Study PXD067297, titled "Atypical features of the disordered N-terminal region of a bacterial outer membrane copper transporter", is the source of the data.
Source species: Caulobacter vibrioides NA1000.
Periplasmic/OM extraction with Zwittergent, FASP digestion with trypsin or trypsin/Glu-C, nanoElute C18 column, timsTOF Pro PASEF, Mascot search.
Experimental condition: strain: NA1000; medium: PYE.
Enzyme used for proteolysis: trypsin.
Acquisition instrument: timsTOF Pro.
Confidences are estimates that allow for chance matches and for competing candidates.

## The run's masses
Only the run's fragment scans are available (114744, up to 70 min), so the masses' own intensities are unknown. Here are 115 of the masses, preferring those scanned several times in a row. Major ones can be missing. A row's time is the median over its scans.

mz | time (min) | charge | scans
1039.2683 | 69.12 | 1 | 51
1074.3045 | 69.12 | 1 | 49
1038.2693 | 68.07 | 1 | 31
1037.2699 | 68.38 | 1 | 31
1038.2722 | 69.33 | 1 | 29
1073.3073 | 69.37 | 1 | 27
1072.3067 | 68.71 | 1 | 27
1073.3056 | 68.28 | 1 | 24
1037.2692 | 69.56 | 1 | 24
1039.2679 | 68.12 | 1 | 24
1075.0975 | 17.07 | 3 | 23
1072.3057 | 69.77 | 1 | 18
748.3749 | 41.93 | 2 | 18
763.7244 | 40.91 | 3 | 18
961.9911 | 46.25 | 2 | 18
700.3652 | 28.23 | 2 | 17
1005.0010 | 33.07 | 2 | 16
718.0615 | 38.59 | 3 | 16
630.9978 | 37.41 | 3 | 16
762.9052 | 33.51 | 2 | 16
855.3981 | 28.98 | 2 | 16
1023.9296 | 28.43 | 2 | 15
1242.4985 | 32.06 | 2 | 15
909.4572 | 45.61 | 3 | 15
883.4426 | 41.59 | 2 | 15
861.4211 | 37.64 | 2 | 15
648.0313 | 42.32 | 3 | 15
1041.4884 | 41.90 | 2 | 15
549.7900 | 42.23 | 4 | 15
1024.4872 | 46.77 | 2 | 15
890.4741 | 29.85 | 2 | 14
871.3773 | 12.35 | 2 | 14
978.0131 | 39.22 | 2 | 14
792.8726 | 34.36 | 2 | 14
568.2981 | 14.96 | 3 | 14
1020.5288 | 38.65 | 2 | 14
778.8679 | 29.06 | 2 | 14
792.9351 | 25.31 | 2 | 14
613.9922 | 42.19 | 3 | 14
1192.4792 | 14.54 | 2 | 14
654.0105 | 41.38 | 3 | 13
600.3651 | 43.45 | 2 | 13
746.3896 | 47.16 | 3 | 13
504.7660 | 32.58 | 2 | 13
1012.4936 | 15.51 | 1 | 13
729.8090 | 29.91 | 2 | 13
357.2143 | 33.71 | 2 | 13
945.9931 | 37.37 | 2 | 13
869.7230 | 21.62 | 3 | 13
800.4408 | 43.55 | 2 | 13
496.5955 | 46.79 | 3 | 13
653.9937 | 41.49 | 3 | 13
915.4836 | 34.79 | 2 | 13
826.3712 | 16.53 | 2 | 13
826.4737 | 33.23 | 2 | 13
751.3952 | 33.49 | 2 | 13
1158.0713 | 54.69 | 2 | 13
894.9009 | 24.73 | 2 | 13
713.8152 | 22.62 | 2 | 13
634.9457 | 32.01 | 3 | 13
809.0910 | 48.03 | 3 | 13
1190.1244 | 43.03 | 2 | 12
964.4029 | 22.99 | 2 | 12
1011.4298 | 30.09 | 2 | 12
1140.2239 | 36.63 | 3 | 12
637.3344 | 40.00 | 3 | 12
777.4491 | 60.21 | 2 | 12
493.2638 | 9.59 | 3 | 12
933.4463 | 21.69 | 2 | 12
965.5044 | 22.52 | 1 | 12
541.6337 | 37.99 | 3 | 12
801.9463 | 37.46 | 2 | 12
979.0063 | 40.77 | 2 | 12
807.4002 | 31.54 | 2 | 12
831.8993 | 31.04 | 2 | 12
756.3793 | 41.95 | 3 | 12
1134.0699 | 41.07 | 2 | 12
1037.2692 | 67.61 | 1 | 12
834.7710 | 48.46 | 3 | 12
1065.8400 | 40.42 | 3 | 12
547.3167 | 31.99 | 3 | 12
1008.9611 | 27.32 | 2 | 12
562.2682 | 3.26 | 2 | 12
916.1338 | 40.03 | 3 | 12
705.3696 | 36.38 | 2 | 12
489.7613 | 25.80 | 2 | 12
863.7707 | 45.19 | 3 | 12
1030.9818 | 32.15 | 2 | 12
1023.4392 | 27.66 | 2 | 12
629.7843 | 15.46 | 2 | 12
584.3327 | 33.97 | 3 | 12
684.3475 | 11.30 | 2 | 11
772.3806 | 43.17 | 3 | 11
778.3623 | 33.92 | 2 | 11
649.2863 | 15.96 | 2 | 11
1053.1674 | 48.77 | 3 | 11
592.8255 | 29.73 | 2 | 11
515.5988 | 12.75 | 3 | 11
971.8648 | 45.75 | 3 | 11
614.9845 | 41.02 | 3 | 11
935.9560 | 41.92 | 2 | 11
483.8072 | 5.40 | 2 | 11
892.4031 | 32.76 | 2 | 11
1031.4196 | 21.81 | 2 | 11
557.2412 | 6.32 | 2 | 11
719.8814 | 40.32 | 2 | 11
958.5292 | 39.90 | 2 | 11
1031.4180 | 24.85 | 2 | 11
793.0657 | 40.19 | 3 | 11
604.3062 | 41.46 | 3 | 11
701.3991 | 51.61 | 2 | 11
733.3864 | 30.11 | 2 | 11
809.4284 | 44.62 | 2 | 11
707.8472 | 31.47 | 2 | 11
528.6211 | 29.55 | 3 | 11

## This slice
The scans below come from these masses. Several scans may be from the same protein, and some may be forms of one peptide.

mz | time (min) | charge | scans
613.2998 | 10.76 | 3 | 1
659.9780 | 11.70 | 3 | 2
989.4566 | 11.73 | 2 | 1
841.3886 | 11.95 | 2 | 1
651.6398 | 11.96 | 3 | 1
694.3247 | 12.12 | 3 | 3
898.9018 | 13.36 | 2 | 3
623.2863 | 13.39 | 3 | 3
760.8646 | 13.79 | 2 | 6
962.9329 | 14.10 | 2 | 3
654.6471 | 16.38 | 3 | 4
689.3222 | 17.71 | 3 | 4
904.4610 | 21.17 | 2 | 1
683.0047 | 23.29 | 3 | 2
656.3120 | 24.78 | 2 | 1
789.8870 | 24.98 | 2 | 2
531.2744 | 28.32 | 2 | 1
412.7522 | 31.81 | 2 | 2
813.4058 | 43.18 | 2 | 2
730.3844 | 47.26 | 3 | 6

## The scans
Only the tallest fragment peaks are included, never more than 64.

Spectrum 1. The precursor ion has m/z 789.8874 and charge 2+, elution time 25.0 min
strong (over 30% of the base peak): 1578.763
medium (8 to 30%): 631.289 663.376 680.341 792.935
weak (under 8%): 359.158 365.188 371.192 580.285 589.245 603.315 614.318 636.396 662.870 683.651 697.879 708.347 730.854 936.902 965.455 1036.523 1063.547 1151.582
Peaks accounted for:
- p, 1578.76
- y6, 680.34
- y9, 965.46
- b6, 614.32
- y3, 365.19
Best candidate: GEIDKAVADDTVSMK
Reliability: tentative

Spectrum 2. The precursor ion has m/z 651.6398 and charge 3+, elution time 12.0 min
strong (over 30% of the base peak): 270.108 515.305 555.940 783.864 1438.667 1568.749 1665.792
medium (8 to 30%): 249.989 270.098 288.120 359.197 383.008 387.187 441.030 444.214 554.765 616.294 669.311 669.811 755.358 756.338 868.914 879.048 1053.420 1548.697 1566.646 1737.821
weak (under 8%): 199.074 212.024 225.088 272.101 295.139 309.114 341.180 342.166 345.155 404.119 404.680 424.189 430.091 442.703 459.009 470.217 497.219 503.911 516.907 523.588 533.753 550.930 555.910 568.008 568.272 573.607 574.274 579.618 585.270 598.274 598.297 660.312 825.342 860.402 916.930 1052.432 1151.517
Peaks accounted for:
- y15(2+), 783.86
- y16, 1665.79
- b3-H2O, 270.11
- y13, 1438.67
- y16(3+), 555.94
- y4, 515.31
- y15-H2O, 1548.70
- y12(2+) 13C, 669.81
- b3, 288.12
- b4, 387.19
- b5, 444.21
- y17(2+), 868.91
- y12(2+), 669.31
- y14(2+), 755.36
- b7, 616.29
- b2-H2O, 199.07
- y17(3+), 579.62
- y12-H2O(2+), 660.31
- y17-NH3(2+), 860.40
- b7-H2O, 598.27
Best candidate: DTAVGATTEPEHGGDPSRR
Reliability: fairly confident

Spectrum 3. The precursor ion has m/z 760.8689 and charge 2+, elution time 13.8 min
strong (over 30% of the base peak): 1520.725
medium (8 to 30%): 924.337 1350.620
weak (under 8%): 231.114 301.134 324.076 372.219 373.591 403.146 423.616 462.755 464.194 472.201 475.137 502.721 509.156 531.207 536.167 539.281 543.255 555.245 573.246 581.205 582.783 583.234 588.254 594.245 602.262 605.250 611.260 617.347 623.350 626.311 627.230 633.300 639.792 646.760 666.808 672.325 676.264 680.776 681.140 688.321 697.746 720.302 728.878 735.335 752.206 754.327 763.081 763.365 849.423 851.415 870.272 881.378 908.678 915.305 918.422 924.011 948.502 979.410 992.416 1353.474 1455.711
Peaks accounted for:
- p, 1520.73
- y12, 1350.62
- y12-H2O(2+), 666.81
- y7, 849.42
- y3, 372.22
- y10(2+), 582.78
- b6, 573.25
- b6-H2O, 555.25
- b5, 472.20
- b7, 672.33
Best candidate: AVADDTVSM[+15.9949]KDPQK
Reliability: fairly confident

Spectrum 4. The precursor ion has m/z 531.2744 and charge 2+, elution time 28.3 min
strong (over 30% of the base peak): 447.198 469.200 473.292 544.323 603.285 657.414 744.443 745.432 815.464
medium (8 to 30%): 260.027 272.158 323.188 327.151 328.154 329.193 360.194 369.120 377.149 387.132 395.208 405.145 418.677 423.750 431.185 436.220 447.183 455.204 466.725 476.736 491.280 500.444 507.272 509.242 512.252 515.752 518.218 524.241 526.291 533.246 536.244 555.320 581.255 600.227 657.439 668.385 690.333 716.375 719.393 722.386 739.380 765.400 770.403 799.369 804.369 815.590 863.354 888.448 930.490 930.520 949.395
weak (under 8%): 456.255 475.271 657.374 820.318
Peaks accounted for:
- y8, 815.46
- y7, 744.44
- y5, 544.32
- y6, 657.41
- y4, 473.29
- a4, 377.15
- y3, 360.19
- b4, 405.15
- y9, 930.49
- b5, 518.22
- b8-NH3, 799.37
- b4-H2O, 387.13
- y4-NH3, 456.26
Best candidate: MDASLALNAR
Reliability: confident

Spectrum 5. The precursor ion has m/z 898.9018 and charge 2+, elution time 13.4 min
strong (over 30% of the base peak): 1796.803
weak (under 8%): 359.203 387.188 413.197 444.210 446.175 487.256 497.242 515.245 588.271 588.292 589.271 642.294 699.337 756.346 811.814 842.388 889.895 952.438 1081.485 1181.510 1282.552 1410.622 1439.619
Compared with scan 2, the neutral mass is about 156.11 Da lighter. Recurring here: that scan's b4 and b5. Moved by the same mass: scan 2's y4 to 359.20 (y3 here), y13 to 1282.55 (y12 here).
Peaks accounted for:
- p, 1796.80
- y14, 1410.62
- p-H2O(2+), 889.90
- b6, 515.25
- y3, 359.20
- b8-H2O, 699.34
- b6-H2O, 497.24
- b5, 444.21
- y11, 1181.51
- y6, 588.27
- y12, 1282.55
- b4, 387.19
Best candidate: DTAVGATTEPEHGGDPSR
Reliability: fairly confident

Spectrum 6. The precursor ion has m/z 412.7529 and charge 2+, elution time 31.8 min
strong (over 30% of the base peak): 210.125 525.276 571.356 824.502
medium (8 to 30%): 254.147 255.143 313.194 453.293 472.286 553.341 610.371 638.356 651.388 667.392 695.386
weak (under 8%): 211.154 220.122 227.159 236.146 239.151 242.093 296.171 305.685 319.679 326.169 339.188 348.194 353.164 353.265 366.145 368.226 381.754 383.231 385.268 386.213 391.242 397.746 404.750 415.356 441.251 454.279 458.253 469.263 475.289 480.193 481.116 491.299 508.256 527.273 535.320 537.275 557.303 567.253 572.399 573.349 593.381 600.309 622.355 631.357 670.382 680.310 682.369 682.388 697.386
Peaks accounted for: no assignments
Best candidate: unassigned

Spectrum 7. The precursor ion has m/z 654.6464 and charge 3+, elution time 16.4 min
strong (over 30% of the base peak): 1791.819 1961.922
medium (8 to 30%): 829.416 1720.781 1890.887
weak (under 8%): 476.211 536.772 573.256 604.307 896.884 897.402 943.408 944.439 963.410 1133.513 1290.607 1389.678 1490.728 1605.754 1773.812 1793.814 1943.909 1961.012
Compared with scan 3, this peptide measures about 441.19 Da heavier. Shared peaks include scan 3's b6. Moved by the same mass: that scan's y7 to 1290.61 (y11 here), y12 to 1791.82 (y16 here).
Peaks accounted for:
- p, 1961.92
- y16, 1791.82
- y7, 829.42
- y17, 1890.89
- y15, 1720.78
- y14, 1605.75
- y11, 1290.61
- y13, 1490.73
- y12, 1389.68
- y16-H2O, 1773.81
- b11, 1133.51
- y5, 604.31
- y8, 944.44
- b6, 573.26
- y4, 476.21
- y9(2+), 536.77
Best candidate: AVADDTVSMKDPQKDADR
Reliability: confident

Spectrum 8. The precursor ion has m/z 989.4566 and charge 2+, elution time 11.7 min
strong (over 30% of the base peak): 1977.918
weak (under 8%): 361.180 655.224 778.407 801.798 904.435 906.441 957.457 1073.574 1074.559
Peaks accounted for:
- p, 1977.92
- y3, 361.18
Best candidate: AVADDTVSM[+15.9949]KDPQKDADR
Reliability: tentative

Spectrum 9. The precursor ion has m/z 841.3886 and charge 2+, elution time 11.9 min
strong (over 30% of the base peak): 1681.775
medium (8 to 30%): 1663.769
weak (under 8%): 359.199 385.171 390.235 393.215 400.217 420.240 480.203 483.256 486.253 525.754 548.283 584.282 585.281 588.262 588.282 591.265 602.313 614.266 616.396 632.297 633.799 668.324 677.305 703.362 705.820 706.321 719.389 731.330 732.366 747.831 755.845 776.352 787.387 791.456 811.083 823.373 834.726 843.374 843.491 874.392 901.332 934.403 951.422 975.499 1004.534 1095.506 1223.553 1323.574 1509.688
Relative to scan 5, this peptide measures about 115.03 Da lighter. Shared peaks include scan 5's y3 and y6. Shifted by that mass: scan 5's b6 to 400.22 (b5 here).
Peaks accounted for:
- p, 1681.78
- y15, 1509.69
- y9, 951.42
- b14, 1323.57
- y13(2+), 677.31
- y3, 359.20
- b6-H2O, 483.26
- y6, 588.28
- y14(2+) 13C, 706.32
- y14(2+), 705.82
- y11(2+), 591.27
- b7, 602.31
- b5, 400.22
- y9-NH3, 934.40
Best candidate: TAVGATTEPEHGGDPSR
Reliability: confident

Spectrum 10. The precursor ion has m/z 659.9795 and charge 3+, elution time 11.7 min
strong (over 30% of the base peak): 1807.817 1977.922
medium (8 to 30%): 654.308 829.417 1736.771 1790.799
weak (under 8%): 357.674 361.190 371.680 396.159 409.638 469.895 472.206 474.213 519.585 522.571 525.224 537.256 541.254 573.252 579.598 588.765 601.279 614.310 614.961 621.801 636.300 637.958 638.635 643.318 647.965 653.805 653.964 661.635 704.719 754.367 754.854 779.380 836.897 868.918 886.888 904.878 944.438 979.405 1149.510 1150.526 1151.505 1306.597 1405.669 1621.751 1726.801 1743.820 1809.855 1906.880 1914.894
Against scan 7, the neutral mass is about 16.00 Da heavier. The peaks in common include that scan's b6, y7 and y8. Shifted by that mass: scan 7's b11 to 1149.51, y11 to 1306.60, y12 to 1405.67, y14 to 1621.75, y15 to 1736.77.
Peaks accounted for:
- p, 1977.92
- y16, 1807.82
- y7, 829.42
- y15, 1736.77
- p-NH3(3+), 654.31
- y16-NH3, 1790.80
- y17, 1906.88
- y11(2+), 653.81
- y16-CH4SO, 1743.82
- y15(3+), 579.60
- y17(3+), 636.30
- y12, 1405.67
- y14, 1621.75
- y8, 944.44
- b11, 1149.51
- b5, 472.21
- b6, 573.25
- y6-H2O(2+), 357.67
- y3, 361.19
- p-H2O(3+), 653.96
- y10-H2O(2+), 601.28
- y11, 1306.60
Best candidate: AVADDTVSM[+15.9949]KDPQKDADR
Reliability: confident

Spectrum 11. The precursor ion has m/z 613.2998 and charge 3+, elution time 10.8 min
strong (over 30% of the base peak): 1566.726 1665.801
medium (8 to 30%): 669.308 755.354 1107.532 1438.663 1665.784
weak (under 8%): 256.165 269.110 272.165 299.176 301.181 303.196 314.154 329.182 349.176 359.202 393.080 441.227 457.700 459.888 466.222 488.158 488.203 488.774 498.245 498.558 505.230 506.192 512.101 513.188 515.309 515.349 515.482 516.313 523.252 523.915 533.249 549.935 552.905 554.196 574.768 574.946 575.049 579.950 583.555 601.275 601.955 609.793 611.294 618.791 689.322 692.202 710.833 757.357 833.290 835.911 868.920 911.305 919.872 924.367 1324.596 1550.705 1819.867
Compared with scan 2, the neutral mass is about 115.02 Da lighter. Recurring here: that scan's y4, y12(2+), y13, y14(2+), y16 and y17(2+). Shifted by that mass: scan 2's b4 to 272.17 (b3 here).
Peaks accounted for:
- y15, 1566.73
- y16, 1665.80
- y13, 1438.66
- y14(2+), 755.35
- y12(2+), 669.31
- y10, 1107.53
- y4, 515.31
- y8(2+), 441.23
- b3, 272.17
- b15(2+), 710.83
- y11-H2O(2+), 609.79
- y17(2+), 868.92
- b4, 329.18
- y11(2+), 618.79
Best candidate: TAVGATTEPEHGGDPSRR
Reliability: confident

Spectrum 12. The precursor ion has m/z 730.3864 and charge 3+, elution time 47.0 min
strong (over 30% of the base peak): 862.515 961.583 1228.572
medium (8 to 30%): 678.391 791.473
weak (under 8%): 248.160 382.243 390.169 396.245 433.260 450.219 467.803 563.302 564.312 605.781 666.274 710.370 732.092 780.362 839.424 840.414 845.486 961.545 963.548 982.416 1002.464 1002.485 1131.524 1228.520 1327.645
Peaks accounted for:
- y10, 1228.57
- b9, 862.52
- b10, 961.58
- b7, 678.39
- b8, 791.47
- y6, 710.37
- b8(2+), 396.25
- y11, 1327.65
- y8, 1002.49
- y10-H2O(2+), 605.78
- y9, 1131.52
- y2, 248.16
- y4, 450.22
- b9-NH3, 845.49
- b5-H2O, 433.26
- internal-PEYEF, 666.27
- internal-PEY, 390.17
- y7, 839.42
- y5, 563.30
Best candidate: KGPAPLNLAVPEYEFLSDTK
Reliability: confident

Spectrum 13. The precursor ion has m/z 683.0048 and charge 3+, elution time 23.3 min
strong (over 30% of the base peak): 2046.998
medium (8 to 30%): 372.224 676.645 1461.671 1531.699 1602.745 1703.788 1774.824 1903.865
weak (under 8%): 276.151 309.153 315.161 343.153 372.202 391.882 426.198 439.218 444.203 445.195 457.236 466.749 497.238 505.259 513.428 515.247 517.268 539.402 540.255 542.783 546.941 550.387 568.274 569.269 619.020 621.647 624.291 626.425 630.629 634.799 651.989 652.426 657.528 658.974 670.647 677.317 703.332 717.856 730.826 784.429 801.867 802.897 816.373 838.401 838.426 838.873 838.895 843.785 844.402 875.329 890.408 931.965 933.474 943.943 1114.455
Peaks accounted for:
- p, 2047.00
- y3, 372.22
- b16(2+) 13C, 838.90
- p-NH3(3+), 677.32
- b16(2+), 838.40
- y9(2+), 517.27
- y8(2+), 466.75
- b8, 784.43
Best candidate: GEIDKAVADDTVSMKDPQK
Reliability: tentative

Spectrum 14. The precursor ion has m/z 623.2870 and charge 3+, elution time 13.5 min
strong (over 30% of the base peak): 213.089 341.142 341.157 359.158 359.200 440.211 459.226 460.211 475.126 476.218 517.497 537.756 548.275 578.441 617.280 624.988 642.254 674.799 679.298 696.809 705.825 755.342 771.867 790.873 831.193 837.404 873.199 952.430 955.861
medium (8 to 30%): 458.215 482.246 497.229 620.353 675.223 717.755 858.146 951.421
Compared with scan 9, the neutral mass is about 186.08 Da heavier. The peaks in common include scan 9's y3, y9 and y14(2+).
Peaks accounted for:
- y15(2+), 755.34
- y9(2+), 476.22
- p-H2O(3+), 617.28
- b4, 359.16
- y3, 359.20
- b4-H2O, 341.14
- b5-H2O, 440.21
- y14-H2O(2+), 696.81
- y16(2+), 790.87
- y14(2+), 705.83
- b5, 458.22
- b6-H2O, 497.23
- y9, 951.42
Best candidate: ADTAVGATTEPEHGGDPSR
Reliability: fairly confident

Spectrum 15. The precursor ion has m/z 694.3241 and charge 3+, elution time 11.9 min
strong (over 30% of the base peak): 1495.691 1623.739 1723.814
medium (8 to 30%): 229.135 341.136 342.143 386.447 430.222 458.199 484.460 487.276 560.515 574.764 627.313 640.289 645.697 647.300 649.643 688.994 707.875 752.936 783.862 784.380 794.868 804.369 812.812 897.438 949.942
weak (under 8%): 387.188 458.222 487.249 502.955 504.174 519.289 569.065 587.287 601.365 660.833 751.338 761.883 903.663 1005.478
Peaks accounted for:
- y15, 1623.74
- y13, 1495.69
- y11(2+), 647.30
- y14(2+), 783.86
- y17(2+), 897.44
- internal-DTAV, 387.19
- b5, 458.22
- y19(2+), 1005.48
Best candidate: ADTAVGATTEPEH[+57.0215]GGDPSRR
Reliability: doubtful

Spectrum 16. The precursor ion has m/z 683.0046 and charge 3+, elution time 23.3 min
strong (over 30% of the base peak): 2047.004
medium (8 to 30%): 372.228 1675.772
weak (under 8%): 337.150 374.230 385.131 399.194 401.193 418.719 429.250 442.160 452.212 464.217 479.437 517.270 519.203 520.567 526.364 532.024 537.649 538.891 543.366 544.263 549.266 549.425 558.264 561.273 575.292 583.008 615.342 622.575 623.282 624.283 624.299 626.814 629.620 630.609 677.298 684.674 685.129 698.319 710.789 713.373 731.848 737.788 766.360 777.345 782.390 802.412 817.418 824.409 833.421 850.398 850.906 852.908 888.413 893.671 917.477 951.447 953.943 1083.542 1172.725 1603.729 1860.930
Peaks accounted for:
- p, 2047.00
- y3, 372.23
- b16, 1675.77
- y17, 1860.93
- y7, 833.42
- b7, 713.37
- b11(2+), 558.26
- b11-H2O(2+), 549.27
- y11-H2O(2+), 623.28
- y5, 615.34
- y9(2+), 517.27
Best candidate: GEIDKAVADDTVSMKDPQK
Reliability: fairly confident

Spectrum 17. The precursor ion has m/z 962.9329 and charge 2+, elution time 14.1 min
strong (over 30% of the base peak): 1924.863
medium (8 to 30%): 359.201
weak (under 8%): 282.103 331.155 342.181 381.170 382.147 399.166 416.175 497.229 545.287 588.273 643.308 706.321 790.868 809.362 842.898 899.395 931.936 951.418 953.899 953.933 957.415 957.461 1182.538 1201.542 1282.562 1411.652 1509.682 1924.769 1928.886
Peaks accounted for:
- p, 1924.86
- y3, 359.20
- y9, 951.42
- b12-H2O, 1182.54
- y15, 1509.68
- b4, 416.18
- y12, 1282.56
- b5-H2O, 497.23
- b7, 643.31
- y16(2+), 790.87
- p-H2O(2+), 953.93
- y3-NH3, 342.18
- y6, 588.27
Best candidate: [+57.0215]-ADTAVGATTEPEHGGDPSR
Reliability: doubtful
Other contenders: AD[+57.0215]TAVGATTEPEHGGDPSR, doubtful
The site of the modification is ambiguous.

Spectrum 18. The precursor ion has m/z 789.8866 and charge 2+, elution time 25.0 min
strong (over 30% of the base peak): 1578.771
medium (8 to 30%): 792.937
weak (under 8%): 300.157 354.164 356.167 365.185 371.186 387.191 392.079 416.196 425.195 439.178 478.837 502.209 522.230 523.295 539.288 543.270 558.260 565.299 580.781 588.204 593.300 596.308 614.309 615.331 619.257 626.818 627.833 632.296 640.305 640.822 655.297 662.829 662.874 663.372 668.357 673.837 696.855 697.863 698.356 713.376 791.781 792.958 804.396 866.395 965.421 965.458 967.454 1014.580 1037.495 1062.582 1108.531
Relative to scan 16, this peptide measures about 468.23 Da lighter. Shared peaks include scan 16's b7 and b11(2+). Moved by the same mass: scan 16's y7 to 365.19 (y3 here).
Peaks accounted for:
- p, 1578.77
- y8, 866.40
- b6, 614.31
- y3, 365.19
- b7, 713.38
- y5, 565.30
- y9, 965.46
- y12(2+), 640.31
- b11(2+), 558.26
- b6-H2O, 596.31
- b5, 543.27
- b3, 300.16
- y13(2+), 696.86
Best candidate: GEIDKAVADDTVSMK
Reliability: confident

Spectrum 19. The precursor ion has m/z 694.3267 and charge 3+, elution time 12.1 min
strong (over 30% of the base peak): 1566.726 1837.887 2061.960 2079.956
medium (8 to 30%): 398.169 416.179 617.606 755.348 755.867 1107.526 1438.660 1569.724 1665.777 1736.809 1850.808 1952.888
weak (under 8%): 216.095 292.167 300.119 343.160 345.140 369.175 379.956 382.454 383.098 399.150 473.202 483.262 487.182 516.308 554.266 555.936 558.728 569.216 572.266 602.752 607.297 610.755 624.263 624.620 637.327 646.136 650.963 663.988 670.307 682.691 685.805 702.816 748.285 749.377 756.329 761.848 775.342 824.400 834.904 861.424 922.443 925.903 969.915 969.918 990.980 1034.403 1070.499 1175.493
Peaks accounted for:
- y15, 1566.73
- y18, 1837.89
- y16, 1665.78
- b4-H2O, 398.17
- y17, 1736.81
- b4, 416.18
- y13, 1438.66
- y10, 1107.53
- y19, 1952.89
- y14(2+), 755.35
- b6, 572.27
- y10(2+), 554.27
- internal-DPS, 300.12
- a2, 216.10
- b3, 345.14
- y15-NH3(2+), 775.34
- y16-H2O(2+), 824.40
Best candidate: [+57.0215]-ADTAVGATTEPEHGGDPSRR
Reliability: doubtful
Other contenders: AD[+57.0215]TAVGATTEPEHGGDPSRR, doubtful
The site of the modification is ambiguous.

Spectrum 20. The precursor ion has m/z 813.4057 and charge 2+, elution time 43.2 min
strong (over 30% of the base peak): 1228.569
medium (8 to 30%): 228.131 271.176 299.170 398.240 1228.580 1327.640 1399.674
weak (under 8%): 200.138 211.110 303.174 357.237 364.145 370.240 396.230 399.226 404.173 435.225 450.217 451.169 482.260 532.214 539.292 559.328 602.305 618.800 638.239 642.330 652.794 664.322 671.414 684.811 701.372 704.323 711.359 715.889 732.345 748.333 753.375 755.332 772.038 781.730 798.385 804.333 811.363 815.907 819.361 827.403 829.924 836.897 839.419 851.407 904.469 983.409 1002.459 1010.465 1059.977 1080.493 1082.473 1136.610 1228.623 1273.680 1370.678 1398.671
Relative to scan 12, this peptide measures about 563.34 Da lighter. The peaks in common include that scan's y4, y7, y10 and y11. Moved by the same mass: that scan's b8 to 228.13 (b2 here), b9 to 299.17 (b3 here), b10 to 398.24 (b4 here).
Peaks accounted for:
- y10, 1228.57
- b3, 299.17
- b4, 398.24
- b2, 228.13
- a3, 271.18
- y12 13C, 1399.67
- y11, 1327.64
- y4, 450.22
- y11(2+), 664.32
- a2, 200.14
- y12, 1398.67
- b2-NH3, 211.11
- y8, 1002.46
- y7, 839.42
Best candidate: NLAVPEYEFLSDTK
Reliability: fairly confident

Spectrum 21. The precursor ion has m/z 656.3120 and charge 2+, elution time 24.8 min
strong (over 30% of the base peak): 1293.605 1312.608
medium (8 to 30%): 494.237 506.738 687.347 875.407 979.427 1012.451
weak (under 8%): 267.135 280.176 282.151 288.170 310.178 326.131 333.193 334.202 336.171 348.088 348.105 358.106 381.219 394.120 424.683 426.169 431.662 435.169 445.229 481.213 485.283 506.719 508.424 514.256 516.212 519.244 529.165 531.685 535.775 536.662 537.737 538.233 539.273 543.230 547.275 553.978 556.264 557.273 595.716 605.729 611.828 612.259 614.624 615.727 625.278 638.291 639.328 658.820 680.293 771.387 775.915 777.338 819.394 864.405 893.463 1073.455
Peaks accounted for:
- b5, 494.24
- y9(2+), 506.74
- b10, 979.43
- y8, 875.41
- y6, 687.35
- b6, 625.28
- internal-HGM, 326.13
- b10-H2O(2+), 481.21
- y2, 333.19
- b9, 864.41
Best candidate: EAVHGMPAADWK
Reliability: confident

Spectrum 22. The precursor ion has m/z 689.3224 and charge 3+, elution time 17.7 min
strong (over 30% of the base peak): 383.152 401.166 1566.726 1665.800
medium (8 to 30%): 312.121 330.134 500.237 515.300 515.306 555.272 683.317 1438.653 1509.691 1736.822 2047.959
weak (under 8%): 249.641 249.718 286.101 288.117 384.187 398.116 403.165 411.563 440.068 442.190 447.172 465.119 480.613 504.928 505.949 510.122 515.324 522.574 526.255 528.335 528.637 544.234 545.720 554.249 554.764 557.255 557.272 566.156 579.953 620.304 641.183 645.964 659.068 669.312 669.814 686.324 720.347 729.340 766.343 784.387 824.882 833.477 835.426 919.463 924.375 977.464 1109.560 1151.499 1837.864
Compared with scan 2, the neutral mass is about 113.05 Da heavier. Shared peaks include scan 2's y4, y12(2+), y13 and y16. Moved by the same mass: that scan's b3 to 401.17 (b4 here), b4 to 500.24 (b5 here), b5 to 557.26 (b6 here), b7 to 729.34 (b8 here).
Peaks accounted for:
- y15, 1566.73
- y16, 1665.80
- b4, 401.17
- b4-H2O, 383.15
- y17, 1736.82
- b3, 330.13
- b3-H2O, 312.12
- b5, 500.24
- y14, 1509.69
- y4, 515.31
- y13, 1438.65
- p-H2O(3+), 683.32
- y18, 1837.86
- y12(2+) 13C, 669.81
- b6, 557.26
- y12(2+), 669.31
- internal-DTA, 288.12
- b8, 729.34
- y4-NH3(2+), 249.64
- y16-NH3(2+), 824.88
Best candidate: [+42.0106]-ADTAVGATTEPEHGGDPSRR
Reliability: fairly confident

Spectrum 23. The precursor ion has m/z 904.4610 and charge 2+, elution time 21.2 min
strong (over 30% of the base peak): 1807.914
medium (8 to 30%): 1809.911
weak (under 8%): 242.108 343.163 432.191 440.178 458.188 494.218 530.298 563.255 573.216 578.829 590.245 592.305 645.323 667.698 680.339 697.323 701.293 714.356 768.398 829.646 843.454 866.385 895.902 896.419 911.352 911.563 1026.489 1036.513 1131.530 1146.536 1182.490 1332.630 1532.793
Peaks accounted for:
- p, 1807.91
- b8, 843.45
- y8, 866.39
- y10, 1036.51
- y6, 680.34
Best candidate: TKGEIDKAVADDTVSMK
Reliability: fairly confident

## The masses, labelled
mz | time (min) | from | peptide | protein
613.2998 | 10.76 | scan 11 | TAVGATTEPEHGGDPSRR | Ubiquinol-cytochrome c reductase iron-sulfur subunit (A0A0H3C5K1)
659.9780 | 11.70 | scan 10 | AVADDTVSM[+15.9949]KDPQKDADR | Ubiquinol-cytochrome c reductase iron-sulfur subunit (A0A0H3C5K1)
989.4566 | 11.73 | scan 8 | AVADDTVSM[+15.9949]KDPQKDADR (uncertain) | Ubiquinol-cytochrome c reductase iron-sulfur subunit (A0A0H3C5K1), if the peptide is right
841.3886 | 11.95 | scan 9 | TAVGATTEPEHGGDPSR | Ubiquinol-cytochrome c reductase iron-sulfur subunit (A0A0H3C5K1)
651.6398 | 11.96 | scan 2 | DTAVGATTEPEHGGDPSRR | Ubiquinol-cytochrome c reductase iron-sulfur subunit (A0A0H3C5K1)
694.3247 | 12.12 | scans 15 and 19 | ADTAVGATTEPEH[+57.0215]GGDPSRR (only a guess) | Ubiquinol-cytochrome c reductase iron-sulfur subunit (A0A0H3C5K1), if the peptide is right
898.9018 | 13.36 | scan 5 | DTAVGATTEPEHGGDPSR | Ubiquinol-cytochrome c reductase iron-sulfur subunit (A0A0H3C5K1)
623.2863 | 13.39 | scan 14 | ADTAVGATTEPEHGGDPSR | Ubiquinol-cytochrome c reductase iron-sulfur subunit (A0A0H3C5K1)
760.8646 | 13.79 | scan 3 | AVADDTVSM[+15.9949]KDPQK | Ubiquinol-cytochrome c reductase iron-sulfur subunit (A0A0H3C5K1)
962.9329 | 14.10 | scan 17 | [+57.0215]-ADTAVGATTEPEHGGDPSR (only a guess) | Ubiquinol-cytochrome c reductase iron-sulfur subunit (A0A0H3C5K1), if the peptide is right
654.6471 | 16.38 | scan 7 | AVADDTVSMKDPQKDADR | Ubiquinol-cytochrome c reductase iron-sulfur subunit (A0A0H3C5K1)
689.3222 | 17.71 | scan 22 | [+42.0106]-ADTAVGATTEPEHGGDPSRR | Ubiquinol-cytochrome c reductase iron-sulfur subunit (A0A0H3C5K1)
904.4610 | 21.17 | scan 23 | TKGEIDKAVADDTVSMK | Ubiquinol-cytochrome c reductase iron-sulfur subunit (A0A0H3C5K1)
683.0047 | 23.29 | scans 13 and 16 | GEIDKAVADDTVSMKDPQK | Ubiquinol-cytochrome c reductase iron-sulfur subunit (A0A0H3C5K1)
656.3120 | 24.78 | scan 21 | EAVHGMPAADWK | SMc04008-like domain-containing protein (A0A0H3C8A5)
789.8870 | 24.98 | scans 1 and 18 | GEIDKAVADDTVSMK | Ubiquinol-cytochrome c reductase iron-sulfur subunit (A0A0H3C5K1)
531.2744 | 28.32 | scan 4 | MDASLALNAR | SMc04008-like domain-containing protein (A0A0H3C8A5)
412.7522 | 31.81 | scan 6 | unknown | -
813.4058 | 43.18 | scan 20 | NLAVPEYEFLSDTK | Ubiquinol-cytochrome c reductase iron-sulfur subunit (A0A0H3C5K1)
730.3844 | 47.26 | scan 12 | KGPAPLNLAVPEYEFLSDTK | Ubiquinol-cytochrome c reductase iron-sulfur subunit (A0A0H3C5K1)

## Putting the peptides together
- Scans 2, 3, 5, 7, 9, 10, 11, 12, 14, 16, 18, 20, 22 and 23: 13 peptides of Ubiquinol-cytochrome c reductase iron-sulfur subunit (CCNA_00505, A0A0H3C5K1). These scans cover residues 2-21, 87-111 and 160-179 of its 183 residues. Scans 1, 8, 13, 15, 17 and 19 may belong here too.
- Scans 4 and 21: 2 peptides of SMc04008-like domain-containing protein (CCNA_01566, A0A0H3C8A5). These scans cover residues 62-73 and 88-97 of its 103 residues.